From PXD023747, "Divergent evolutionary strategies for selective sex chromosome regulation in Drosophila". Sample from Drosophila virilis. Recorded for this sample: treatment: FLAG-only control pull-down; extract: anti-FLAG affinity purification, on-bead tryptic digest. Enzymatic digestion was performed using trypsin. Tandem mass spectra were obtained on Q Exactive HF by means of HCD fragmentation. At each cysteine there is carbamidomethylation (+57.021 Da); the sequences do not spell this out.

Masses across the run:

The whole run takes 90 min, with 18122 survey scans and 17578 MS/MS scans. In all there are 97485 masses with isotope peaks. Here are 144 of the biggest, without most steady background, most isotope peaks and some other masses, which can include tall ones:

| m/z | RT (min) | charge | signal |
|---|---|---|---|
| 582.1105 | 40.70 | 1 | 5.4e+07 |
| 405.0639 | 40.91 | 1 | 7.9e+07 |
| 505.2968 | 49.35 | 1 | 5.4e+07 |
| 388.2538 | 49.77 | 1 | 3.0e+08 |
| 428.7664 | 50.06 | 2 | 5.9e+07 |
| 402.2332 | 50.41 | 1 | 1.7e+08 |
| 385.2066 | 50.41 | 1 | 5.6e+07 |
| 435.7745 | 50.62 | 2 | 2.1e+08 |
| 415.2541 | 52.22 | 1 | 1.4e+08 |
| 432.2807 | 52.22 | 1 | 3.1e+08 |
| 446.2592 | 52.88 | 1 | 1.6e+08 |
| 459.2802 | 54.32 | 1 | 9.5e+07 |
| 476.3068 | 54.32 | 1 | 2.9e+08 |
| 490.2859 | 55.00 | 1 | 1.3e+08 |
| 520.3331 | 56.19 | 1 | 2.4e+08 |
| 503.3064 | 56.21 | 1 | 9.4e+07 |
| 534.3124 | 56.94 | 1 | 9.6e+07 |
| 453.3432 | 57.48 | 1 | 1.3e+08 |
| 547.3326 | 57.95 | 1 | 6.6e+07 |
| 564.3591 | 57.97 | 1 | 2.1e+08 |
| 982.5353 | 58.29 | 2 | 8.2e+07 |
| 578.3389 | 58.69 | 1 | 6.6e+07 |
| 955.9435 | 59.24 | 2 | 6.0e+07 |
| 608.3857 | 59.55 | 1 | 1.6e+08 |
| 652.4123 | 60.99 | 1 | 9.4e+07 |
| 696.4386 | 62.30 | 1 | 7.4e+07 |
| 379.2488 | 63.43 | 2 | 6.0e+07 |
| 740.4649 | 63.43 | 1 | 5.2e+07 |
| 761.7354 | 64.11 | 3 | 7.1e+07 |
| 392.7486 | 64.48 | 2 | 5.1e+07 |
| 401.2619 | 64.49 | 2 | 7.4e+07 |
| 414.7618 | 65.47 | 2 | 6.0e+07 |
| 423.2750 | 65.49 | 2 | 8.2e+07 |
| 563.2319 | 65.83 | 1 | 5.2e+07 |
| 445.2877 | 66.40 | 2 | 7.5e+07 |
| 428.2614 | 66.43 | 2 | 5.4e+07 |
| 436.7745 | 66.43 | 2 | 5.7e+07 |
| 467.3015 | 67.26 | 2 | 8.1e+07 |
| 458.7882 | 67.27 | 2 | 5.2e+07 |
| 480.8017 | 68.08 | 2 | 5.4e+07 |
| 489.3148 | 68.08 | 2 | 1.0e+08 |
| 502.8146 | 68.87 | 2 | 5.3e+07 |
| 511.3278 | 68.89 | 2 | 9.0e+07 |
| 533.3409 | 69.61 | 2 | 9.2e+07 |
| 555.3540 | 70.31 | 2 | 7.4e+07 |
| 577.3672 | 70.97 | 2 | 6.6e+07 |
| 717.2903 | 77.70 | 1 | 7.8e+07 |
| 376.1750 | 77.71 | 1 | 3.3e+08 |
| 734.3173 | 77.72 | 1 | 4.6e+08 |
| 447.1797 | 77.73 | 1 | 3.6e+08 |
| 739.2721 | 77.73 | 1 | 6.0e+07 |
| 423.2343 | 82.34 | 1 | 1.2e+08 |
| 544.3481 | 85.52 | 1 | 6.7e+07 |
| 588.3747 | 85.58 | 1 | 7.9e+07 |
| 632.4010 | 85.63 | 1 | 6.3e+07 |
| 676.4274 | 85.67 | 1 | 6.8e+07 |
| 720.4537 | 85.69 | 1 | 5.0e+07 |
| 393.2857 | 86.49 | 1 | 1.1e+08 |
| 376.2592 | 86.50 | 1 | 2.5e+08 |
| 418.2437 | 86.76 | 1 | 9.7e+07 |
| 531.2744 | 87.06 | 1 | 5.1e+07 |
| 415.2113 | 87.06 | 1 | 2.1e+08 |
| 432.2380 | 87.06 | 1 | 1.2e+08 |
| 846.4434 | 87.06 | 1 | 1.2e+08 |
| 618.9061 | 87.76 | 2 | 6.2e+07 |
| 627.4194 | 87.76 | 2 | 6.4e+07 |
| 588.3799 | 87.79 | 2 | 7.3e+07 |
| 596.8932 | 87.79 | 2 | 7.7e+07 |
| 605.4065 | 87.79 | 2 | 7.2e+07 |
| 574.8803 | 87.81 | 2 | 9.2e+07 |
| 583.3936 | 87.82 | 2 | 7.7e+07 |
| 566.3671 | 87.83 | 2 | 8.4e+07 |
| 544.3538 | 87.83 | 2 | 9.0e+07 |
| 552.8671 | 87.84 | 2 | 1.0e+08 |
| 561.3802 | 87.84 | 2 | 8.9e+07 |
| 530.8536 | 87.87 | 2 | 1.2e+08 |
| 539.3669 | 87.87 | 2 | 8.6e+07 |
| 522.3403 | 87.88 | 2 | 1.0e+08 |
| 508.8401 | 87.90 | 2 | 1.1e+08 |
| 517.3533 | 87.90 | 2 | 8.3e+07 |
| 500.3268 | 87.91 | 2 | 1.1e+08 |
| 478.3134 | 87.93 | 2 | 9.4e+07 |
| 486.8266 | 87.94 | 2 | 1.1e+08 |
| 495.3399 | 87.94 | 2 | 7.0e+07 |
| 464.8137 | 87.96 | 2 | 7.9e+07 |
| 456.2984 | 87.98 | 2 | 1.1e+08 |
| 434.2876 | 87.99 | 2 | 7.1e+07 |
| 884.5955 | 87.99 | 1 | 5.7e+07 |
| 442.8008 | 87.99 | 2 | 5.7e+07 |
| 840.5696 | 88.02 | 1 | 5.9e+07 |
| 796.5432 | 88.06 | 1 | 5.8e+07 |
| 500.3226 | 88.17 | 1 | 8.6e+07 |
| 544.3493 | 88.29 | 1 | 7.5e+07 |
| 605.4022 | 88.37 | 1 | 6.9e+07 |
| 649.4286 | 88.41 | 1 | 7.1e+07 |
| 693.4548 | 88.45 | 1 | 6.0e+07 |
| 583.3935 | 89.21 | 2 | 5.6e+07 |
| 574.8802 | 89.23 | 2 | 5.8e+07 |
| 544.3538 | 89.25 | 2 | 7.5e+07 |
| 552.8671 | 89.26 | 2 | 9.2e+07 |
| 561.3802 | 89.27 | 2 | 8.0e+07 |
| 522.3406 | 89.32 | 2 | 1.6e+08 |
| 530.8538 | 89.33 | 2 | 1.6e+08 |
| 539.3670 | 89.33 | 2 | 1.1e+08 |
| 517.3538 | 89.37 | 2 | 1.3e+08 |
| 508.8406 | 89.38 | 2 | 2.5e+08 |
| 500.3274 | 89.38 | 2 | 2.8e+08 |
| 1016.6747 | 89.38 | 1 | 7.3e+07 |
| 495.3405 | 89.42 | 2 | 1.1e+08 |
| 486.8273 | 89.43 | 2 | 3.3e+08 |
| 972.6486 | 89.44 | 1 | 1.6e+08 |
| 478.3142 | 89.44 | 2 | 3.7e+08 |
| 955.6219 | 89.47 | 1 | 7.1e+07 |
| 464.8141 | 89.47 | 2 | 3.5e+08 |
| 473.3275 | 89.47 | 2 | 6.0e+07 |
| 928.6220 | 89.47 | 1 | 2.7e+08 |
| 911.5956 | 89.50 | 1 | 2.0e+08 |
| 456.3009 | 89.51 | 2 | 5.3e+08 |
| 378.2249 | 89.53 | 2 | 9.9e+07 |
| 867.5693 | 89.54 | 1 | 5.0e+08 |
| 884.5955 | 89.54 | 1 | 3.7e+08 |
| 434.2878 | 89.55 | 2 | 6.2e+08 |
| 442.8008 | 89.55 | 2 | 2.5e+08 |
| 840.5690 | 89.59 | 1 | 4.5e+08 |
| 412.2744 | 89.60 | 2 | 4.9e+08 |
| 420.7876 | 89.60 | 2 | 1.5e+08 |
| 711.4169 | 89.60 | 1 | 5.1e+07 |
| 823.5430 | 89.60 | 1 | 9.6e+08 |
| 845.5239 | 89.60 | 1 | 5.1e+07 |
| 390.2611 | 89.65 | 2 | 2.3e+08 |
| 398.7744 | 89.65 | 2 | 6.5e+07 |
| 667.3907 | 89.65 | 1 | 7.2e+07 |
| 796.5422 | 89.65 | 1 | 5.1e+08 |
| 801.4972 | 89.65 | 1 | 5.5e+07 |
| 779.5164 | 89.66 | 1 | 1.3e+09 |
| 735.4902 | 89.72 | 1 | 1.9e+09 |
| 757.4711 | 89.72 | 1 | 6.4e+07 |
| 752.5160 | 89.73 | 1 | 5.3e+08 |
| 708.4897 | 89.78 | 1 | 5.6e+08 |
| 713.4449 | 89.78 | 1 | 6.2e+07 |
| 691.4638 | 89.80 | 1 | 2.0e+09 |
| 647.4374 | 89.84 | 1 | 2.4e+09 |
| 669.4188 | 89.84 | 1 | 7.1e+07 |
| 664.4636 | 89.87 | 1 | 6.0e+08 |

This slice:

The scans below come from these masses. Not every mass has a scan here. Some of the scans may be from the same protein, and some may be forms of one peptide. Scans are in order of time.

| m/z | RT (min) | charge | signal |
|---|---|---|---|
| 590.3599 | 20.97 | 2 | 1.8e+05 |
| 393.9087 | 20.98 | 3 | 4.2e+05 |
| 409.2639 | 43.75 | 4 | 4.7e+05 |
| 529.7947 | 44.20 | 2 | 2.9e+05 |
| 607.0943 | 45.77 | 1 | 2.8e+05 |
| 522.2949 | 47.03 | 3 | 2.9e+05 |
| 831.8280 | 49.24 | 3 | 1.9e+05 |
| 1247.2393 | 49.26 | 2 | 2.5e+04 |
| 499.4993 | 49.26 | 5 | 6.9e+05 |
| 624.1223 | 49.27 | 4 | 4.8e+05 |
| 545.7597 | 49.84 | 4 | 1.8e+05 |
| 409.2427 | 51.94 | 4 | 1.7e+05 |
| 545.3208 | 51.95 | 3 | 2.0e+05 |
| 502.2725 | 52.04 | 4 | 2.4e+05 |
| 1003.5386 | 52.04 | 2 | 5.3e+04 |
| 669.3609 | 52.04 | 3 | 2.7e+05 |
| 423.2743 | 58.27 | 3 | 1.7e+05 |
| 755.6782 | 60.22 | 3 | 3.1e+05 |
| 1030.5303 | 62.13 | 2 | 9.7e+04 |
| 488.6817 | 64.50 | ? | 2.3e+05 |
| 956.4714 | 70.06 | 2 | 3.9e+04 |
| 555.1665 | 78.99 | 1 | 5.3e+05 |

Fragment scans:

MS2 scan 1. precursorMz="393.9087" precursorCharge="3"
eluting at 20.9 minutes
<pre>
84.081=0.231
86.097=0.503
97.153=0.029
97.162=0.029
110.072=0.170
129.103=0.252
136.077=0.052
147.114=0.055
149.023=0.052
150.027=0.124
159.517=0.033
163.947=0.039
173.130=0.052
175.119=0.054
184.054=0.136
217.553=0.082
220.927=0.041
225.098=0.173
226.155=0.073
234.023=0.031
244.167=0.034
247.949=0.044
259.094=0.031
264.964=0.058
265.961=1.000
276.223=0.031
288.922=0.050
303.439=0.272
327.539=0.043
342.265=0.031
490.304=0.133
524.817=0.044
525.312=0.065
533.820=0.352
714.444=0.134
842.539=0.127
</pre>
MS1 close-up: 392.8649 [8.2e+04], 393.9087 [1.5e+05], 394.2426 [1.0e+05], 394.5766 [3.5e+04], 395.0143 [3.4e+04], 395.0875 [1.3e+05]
Assignments:
| m/z | ion |
|---|---|
| 147.114 | y(1) |
| 244.167 | y(2) |
| 714.444 | y(5) |
| 842.539 | y(6) |
| 490.304 | y(7)++ |
| 533.820 | y(8)++ |
| 129.103 | y(1)-H2O |
| 226.155 | y(2)-H2O |
| 524.817 | y(8)-H2O++ |
| 173.130 | a(2) |
| 84.081 | imm(K-NH3) |
| 86.097 | imm(L/I) |
| 110.072 | imm(H) |
Putative peptide: LSHKWRKPK (99%)

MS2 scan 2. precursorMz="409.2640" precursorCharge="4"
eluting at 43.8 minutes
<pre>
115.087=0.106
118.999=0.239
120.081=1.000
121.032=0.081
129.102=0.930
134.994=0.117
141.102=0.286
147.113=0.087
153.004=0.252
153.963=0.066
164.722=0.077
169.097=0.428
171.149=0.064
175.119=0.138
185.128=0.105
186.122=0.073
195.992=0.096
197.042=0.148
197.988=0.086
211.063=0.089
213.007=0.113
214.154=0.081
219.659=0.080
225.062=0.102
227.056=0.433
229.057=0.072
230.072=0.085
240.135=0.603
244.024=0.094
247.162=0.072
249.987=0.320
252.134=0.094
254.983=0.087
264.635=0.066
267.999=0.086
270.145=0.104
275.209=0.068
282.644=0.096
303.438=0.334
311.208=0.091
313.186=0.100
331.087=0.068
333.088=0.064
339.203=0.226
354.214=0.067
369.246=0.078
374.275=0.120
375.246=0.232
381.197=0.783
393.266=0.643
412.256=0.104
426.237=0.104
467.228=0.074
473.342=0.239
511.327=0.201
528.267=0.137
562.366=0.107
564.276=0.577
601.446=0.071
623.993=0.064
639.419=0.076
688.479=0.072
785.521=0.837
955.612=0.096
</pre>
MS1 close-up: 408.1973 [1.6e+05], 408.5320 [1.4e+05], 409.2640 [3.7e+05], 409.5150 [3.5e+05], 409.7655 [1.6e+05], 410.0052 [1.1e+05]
Assignments:
| m/z | ion |
|---|---|
| 147.113 | y(1) |
| 275.209 | y(2) |
| 374.275 | y(3) |
| 473.342 | y(4) |
| 601.446 | y(5) |
| 688.479 | y(6) |
| 785.521 | y(7) |
| 393.266 | y(7)++ |
| 955.612 | y(9) |
| 562.366 | y(11)++ |
| 375.246 | y(11)+++ |
| 511.327 | b(5) |
| 129.102 | y(1)-H2O |
| 247.162 | b(5)-H2O++ |
| 240.135 | internal-PAA |
| 252.134 | internal-PAT-H2O |
| 270.145 | internal-PAT |
| 313.186 | internal-PSK |
| 339.203 | internal-PAAV |
| 412.256 | internal-VPSK |
| 639.419 | internal-PSKVVK |
Putative peptide: LKPATPAAVPSKVVKK (99%)

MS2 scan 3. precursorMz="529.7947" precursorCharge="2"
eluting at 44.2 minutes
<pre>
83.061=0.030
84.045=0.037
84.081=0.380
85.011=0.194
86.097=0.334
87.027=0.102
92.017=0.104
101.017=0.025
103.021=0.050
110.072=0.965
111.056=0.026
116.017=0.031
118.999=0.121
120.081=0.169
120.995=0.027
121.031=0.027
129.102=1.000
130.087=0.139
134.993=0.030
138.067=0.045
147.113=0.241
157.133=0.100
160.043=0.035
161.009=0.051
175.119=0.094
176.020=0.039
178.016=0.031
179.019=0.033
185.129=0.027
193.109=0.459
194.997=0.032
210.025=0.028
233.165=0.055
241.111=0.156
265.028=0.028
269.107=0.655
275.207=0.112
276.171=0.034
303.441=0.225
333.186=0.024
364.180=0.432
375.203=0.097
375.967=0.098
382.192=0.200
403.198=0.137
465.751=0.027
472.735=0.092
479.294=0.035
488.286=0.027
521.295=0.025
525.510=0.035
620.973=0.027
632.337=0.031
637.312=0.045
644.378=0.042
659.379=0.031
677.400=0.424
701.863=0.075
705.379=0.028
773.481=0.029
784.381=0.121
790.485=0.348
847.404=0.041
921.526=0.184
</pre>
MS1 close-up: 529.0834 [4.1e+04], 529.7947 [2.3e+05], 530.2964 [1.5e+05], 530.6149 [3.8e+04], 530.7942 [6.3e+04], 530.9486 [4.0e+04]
Assignments:
| m/z | ion |
|---|---|
| 147.113 | y(1) |
| 275.207 | y(2) |
| 479.294 | y(4) |
| 677.400 | y(6) |
| 790.485 | y(7) |
| 921.526 | y(8) |
| 269.107 | b(2) |
| 382.192 | b(3) |
| 637.312 | b(6) |
| 784.381 | b(7) |
| 129.102 | y(1)-H2O |
| 130.087 | y(1)-NH3 |
| 659.379 | y(6)-H2O |
| 364.180 | b(3)-H2O |
| 241.111 | a(2) |
| 276.171 | internal-FK |
| 403.198 | internal-PTGF |
| 84.081 | imm(K-NH3) |
| 86.097 | imm(L/I) |
| 110.072 | imm(H) |
| 120.081 | imm(F) |
Putative peptide: HMLPTGFKK (99%)

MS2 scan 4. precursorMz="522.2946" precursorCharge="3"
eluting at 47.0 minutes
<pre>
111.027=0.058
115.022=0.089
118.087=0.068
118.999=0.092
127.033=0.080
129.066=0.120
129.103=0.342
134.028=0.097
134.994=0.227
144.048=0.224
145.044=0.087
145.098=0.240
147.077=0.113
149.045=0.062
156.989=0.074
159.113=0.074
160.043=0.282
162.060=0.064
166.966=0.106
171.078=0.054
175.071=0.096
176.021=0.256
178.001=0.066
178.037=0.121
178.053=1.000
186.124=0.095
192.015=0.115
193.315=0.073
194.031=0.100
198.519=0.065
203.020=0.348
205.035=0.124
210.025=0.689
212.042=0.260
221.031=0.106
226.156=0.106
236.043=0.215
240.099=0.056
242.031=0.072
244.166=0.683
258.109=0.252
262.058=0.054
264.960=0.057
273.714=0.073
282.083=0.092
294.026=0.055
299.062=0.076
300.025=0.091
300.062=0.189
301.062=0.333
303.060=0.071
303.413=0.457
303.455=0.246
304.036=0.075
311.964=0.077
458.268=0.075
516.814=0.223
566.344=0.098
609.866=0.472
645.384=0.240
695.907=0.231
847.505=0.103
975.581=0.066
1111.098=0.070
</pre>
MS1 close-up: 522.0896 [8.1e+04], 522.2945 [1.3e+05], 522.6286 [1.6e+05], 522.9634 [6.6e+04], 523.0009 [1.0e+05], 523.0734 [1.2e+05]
Assignments:
| m/z | ion |
|---|---|
| 244.166 | y(2) |
| 847.505 | y(7) |
| 516.814 | y(9)++ |
| 566.344 | y(10)++ |
| 609.866 | y(11)++ |
| 645.384 | y(12)++ |
| 695.907 | y(13)++ |
| 175.071 | b(2) |
| 129.103 | y(1)-H2O |
| 226.156 | y(2)-H2O |
| 258.109 | b(3)-H2O |
| 147.077 | a(2) |
Putative peptide: SSTASVGKFQSKLPK (99%)

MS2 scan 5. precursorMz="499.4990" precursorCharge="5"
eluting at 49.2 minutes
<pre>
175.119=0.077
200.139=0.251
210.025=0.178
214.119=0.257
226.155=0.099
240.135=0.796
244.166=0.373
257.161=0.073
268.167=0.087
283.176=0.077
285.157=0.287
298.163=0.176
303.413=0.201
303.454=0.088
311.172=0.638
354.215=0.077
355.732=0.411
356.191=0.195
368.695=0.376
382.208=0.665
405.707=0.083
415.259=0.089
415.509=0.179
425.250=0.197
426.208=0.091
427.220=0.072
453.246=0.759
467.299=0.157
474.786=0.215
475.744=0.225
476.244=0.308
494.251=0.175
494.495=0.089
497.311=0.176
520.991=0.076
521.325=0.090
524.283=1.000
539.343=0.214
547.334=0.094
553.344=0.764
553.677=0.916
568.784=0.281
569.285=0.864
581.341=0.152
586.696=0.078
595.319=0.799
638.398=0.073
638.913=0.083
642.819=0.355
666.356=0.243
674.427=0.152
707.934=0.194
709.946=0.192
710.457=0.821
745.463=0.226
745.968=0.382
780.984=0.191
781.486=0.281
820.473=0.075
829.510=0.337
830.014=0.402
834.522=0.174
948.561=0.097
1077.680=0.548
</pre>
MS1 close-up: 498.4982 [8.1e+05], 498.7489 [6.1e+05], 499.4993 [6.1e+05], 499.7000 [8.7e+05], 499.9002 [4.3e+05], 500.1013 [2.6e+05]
Assignments:
| m/z | ion |
|---|---|
| 244.166 | y(2) |
| 710.457 | y(7) |
| 355.732 | y(7)++ |
| 1077.680 | y(11) |
| 539.343 | y(11)++ |
| 638.913 | y(13)++ |
| 674.427 | y(14)++ |
| 709.946 | y(15)++ |
| 745.463 | y(16)++ |
| 497.311 | y(16)+++ |
| 780.984 | y(17)++ |
| 520.991 | y(17)+++ |
| 829.510 | y(18)++ |
| 553.344 | y(18)+++ |
| 240.135 | b(3) |
| 311.172 | b(4) |
| 382.208 | b(5) |
| 453.246 | b(6) |
| 524.283 | b(7) |
| 595.319 | b(8) |
| 666.356 | b(9) |
| 226.155 | y(2)-H2O |
| 283.176 | a(4) |
| 354.215 | a(5) |
| 425.250 | a(6) |
| 200.139 | internal-AK |
| 214.119 | internal-AAA |
| 268.167 | internal-AVP |
| 285.157 | internal-AAAA |
| 467.299 | internal-PAVAK |
| 521.325 | y(17)+++ isotope |
| 553.677 | y(18)+++ isotope |
| 745.968 | y(16)++ isotope |
| 781.486 | y(17)++ isotope |
| 830.014 | y(18)++ isotope |
Putative peptide: APAAAAAAAAVPAAAAAKPAAKPAVAKPK (99%)

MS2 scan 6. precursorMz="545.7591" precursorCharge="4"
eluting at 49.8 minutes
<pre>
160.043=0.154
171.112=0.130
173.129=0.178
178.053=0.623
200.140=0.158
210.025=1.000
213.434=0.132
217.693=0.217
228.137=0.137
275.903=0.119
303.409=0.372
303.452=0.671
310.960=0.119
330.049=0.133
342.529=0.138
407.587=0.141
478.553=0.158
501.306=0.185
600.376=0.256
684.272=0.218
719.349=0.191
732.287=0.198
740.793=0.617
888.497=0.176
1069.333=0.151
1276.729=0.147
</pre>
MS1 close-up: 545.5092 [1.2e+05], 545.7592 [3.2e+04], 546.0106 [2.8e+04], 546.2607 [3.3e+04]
Assignments:
| m/z | ion |
|---|---|
| 740.793 | y(11)++ |
| 501.306 | b(5) |
| 600.376 | b(6) |
| 732.287 | y(11)-NH3++ |
Putative peptide: SKTLAVVNEMCEMKHCNK via the M+1 peak (60%)

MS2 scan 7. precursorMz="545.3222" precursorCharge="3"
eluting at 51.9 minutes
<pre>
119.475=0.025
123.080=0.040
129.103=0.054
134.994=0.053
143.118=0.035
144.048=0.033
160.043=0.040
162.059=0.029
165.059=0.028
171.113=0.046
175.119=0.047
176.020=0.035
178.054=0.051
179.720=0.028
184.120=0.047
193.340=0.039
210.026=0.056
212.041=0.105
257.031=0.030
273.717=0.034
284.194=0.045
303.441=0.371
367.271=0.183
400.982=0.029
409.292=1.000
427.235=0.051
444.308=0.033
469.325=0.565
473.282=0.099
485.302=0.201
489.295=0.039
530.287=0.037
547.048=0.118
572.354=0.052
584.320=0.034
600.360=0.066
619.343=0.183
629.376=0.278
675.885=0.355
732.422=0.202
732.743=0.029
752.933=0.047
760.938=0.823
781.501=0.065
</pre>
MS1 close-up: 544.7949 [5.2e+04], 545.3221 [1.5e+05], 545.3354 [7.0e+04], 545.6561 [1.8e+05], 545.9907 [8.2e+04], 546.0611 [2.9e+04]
Assignments:
| m/z | ion |
|---|---|
| 175.119 | y(1) |
| 473.282 | y(4) |
| 572.354 | y(5) |
| 629.376 | y(6) |
| 427.235 | y(8)++ |
| 619.343 | y(11)++ |
| 675.885 | y(12)++ |
| 732.422 | y(13)++ |
| 760.938 | y(14)++ |
| 171.113 | b(2) |
| 284.194 | b(3) |
| 781.501 | b(7) |
| 143.118 | a(2) |
Putative peptide: IGIILRDSHGVAQVR (99%)

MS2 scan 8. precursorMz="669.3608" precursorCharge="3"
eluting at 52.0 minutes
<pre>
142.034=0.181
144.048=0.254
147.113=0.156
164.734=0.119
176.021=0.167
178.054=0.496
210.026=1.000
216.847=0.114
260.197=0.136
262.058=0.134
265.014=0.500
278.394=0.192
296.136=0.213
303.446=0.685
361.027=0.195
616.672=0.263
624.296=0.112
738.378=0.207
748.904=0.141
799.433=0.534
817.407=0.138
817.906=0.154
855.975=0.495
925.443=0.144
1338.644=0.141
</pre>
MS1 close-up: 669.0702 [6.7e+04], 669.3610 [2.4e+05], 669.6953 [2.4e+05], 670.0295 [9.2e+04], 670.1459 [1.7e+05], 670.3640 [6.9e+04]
Assignments:
| m/z | ion |
|---|---|
| 147.113 | y(1) |
| 260.197 | y(2) |
| 748.904 | y(13)++ |
| 799.433 | y(14)++ |
| 855.975 | y(15)++ |
| 616.672 | y(16)+++ |
| 296.136 | b(3) |
| 817.407 | b(15)++ |
| 817.906 | b(15)++ isotope |
Putative peptide: ASHITAQPEREANLDLIK (90%)

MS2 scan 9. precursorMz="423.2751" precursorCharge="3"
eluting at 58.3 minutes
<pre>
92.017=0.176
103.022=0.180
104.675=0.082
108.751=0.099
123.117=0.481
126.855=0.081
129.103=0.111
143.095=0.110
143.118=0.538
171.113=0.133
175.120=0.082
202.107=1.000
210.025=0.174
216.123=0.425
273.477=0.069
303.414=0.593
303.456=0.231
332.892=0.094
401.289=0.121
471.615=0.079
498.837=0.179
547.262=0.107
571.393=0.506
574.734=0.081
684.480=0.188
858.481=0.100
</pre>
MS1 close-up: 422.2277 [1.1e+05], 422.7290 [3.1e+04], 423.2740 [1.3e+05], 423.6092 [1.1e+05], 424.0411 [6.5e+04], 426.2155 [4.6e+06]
Assignments:
| m/z | ion |
|---|---|
| 175.120 | y(1) |
| 401.289 | y(3) |
| 571.393 | y(5) |
| 684.480 | y(6) |
| 498.837 | y(9)++ |
| 332.892 | y(9)+++ |
| 171.113 | b(2) |
| 143.118 | a(2) |
Putative peptide: GLTPSKIGIILR (99%)

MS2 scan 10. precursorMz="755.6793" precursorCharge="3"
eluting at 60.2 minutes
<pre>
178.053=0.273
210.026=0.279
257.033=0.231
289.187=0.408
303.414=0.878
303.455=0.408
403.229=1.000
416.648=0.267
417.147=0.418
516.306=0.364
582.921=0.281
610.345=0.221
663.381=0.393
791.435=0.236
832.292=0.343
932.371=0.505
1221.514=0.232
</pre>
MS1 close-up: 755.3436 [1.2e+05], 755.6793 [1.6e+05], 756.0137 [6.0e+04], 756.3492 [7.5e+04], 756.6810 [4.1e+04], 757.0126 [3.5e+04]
Assignments: no assignments
Putative peptide: no peptide assigned

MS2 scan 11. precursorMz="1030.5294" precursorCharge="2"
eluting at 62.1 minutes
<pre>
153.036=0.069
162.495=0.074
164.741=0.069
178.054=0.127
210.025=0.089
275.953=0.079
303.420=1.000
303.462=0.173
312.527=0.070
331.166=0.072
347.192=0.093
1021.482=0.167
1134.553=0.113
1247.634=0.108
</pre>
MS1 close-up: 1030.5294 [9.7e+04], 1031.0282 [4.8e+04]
Assignments:
| m/z | ion |
|---|---|
| 347.192 | y(3) |
| 1021.482 | y(10) |
| 1134.553 | y(11) |
| 1247.634 | y(12) |
Putative peptide: TLQNQLDLLTDSNASVAEK (60%)

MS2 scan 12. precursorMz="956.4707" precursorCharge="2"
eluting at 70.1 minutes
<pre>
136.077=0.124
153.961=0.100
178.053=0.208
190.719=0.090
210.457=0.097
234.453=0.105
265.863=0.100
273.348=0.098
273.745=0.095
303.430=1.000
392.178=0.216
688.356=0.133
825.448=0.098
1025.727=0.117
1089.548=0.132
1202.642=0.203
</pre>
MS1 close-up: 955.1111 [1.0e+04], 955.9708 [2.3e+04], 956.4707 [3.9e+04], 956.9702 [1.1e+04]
Assignments:
| m/z | ion |
|---|---|
| 688.356 | y(8) |
| 1089.548 | y(12) |
| 1202.642 | y(13) |
| 392.178 | b(3) |
| 136.077 | imm(Y) |
Putative peptide: DLYMWLSNTVGATGPSAK via the M+1 peak (60%)

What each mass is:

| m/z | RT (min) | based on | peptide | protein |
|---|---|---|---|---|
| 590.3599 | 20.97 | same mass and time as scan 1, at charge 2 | LSHKWRKPK | Dvir\RpL32 |
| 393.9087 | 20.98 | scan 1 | LSHKWRKPK | Dvir\RpL32 |
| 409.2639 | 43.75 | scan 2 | LKPATPAAVPSKVVKK | Large ribosomal subunit protein eL22 (B4MER5) |
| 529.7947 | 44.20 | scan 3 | HMLPTGFKK | Dvir\RpL32 |
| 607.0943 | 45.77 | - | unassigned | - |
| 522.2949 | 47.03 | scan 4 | SSTASVGKFQSKLPK | Ribosome biogenesis regulatory protein (B4LH49) |
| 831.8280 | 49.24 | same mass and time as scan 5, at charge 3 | APAAAAAAAAVPAAAAAKPAAKPAVAKPK | Large ribosomal subunit protein eL22 (B4MER5) |
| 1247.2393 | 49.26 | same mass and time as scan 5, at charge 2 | APAAAAAAAAVPAAAAAKPAAKPAVAKPK | Large ribosomal subunit protein eL22 (B4MER5) |
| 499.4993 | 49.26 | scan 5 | APAAAAAAAAVPAAAAAKPAAKPAVAKPK | Large ribosomal subunit protein eL22 (B4MER5) |
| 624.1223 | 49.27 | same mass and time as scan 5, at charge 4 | APAAAAAAAAVPAAAAAKPAAKPAVAKPK | Large ribosomal subunit protein eL22 (B4MER5) |
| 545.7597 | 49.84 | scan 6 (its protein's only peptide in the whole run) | SKTLAVVNEMCEMKHCNK via the M+1 peak (uncertain) | Ribosome biogenesis protein BRX1 homolog (B4LBQ6), if the peptide is right (rests on one peptide) |
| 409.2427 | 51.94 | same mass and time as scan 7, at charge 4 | IGIILRDSHGVAQVR | Small ribosomal subunit protein uS15 (B4LZU6) |
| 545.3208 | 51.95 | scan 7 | IGIILRDSHGVAQVR | Small ribosomal subunit protein uS15 (B4LZU6) |
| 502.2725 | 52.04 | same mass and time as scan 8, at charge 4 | ASHITAQPEREANLDLIK | Ribosome biogenesis regulatory protein (B4LH49) |
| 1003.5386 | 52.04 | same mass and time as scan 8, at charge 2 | ASHITAQPEREANLDLIK | Ribosome biogenesis regulatory protein (B4LH49) |
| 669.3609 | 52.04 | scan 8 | ASHITAQPEREANLDLIK | Ribosome biogenesis regulatory protein (B4LH49) |
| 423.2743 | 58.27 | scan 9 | GLTPSKIGIILR | Small ribosomal subunit protein uS15 (B4LZU6) |
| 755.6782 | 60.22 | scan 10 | unassigned | - |
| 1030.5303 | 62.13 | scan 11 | TLQNQLDLLTDSNASVAEK (uncertain) | DNA topoisomerase I (B4M707), if the peptide is right |
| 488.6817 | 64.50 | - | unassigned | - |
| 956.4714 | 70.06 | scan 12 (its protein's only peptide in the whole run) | DLYMWLSNTVGATGPSAK via the M+1 peak (uncertain) | Ribosome biogenesis protein BRX1 homolog (B4LBQ6), if the peptide is right (rests on one peptide) |
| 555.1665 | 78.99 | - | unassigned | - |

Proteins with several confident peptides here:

- Scans 1 and 3: 2 peptides of 60S ribosomal protein L32 (Dvir\RpL32, B4M6I0). These scans cover residues 30-38 and 67-75 of its 134 residues.
- Scans 2 and 5: 2 peptides of Large ribosomal subunit protein eL22 (Dvir\GJ14723, B4MER5). These scans cover residues 132-176 of its 299 residues.
- Scans 4 and 8: 2 peptides of Ribosome biogenesis regulatory protein (Dvir\GJ12069, B4LH49). These scans cover residues 223-237 and 257-274 of its 347 residues.
- Scans 7 and 9: 2 peptides of Small ribosomal subunit protein uS15 (Dvir\GJ23232, B4LZU6). These scans cover residues 44-64 of its 151 residues.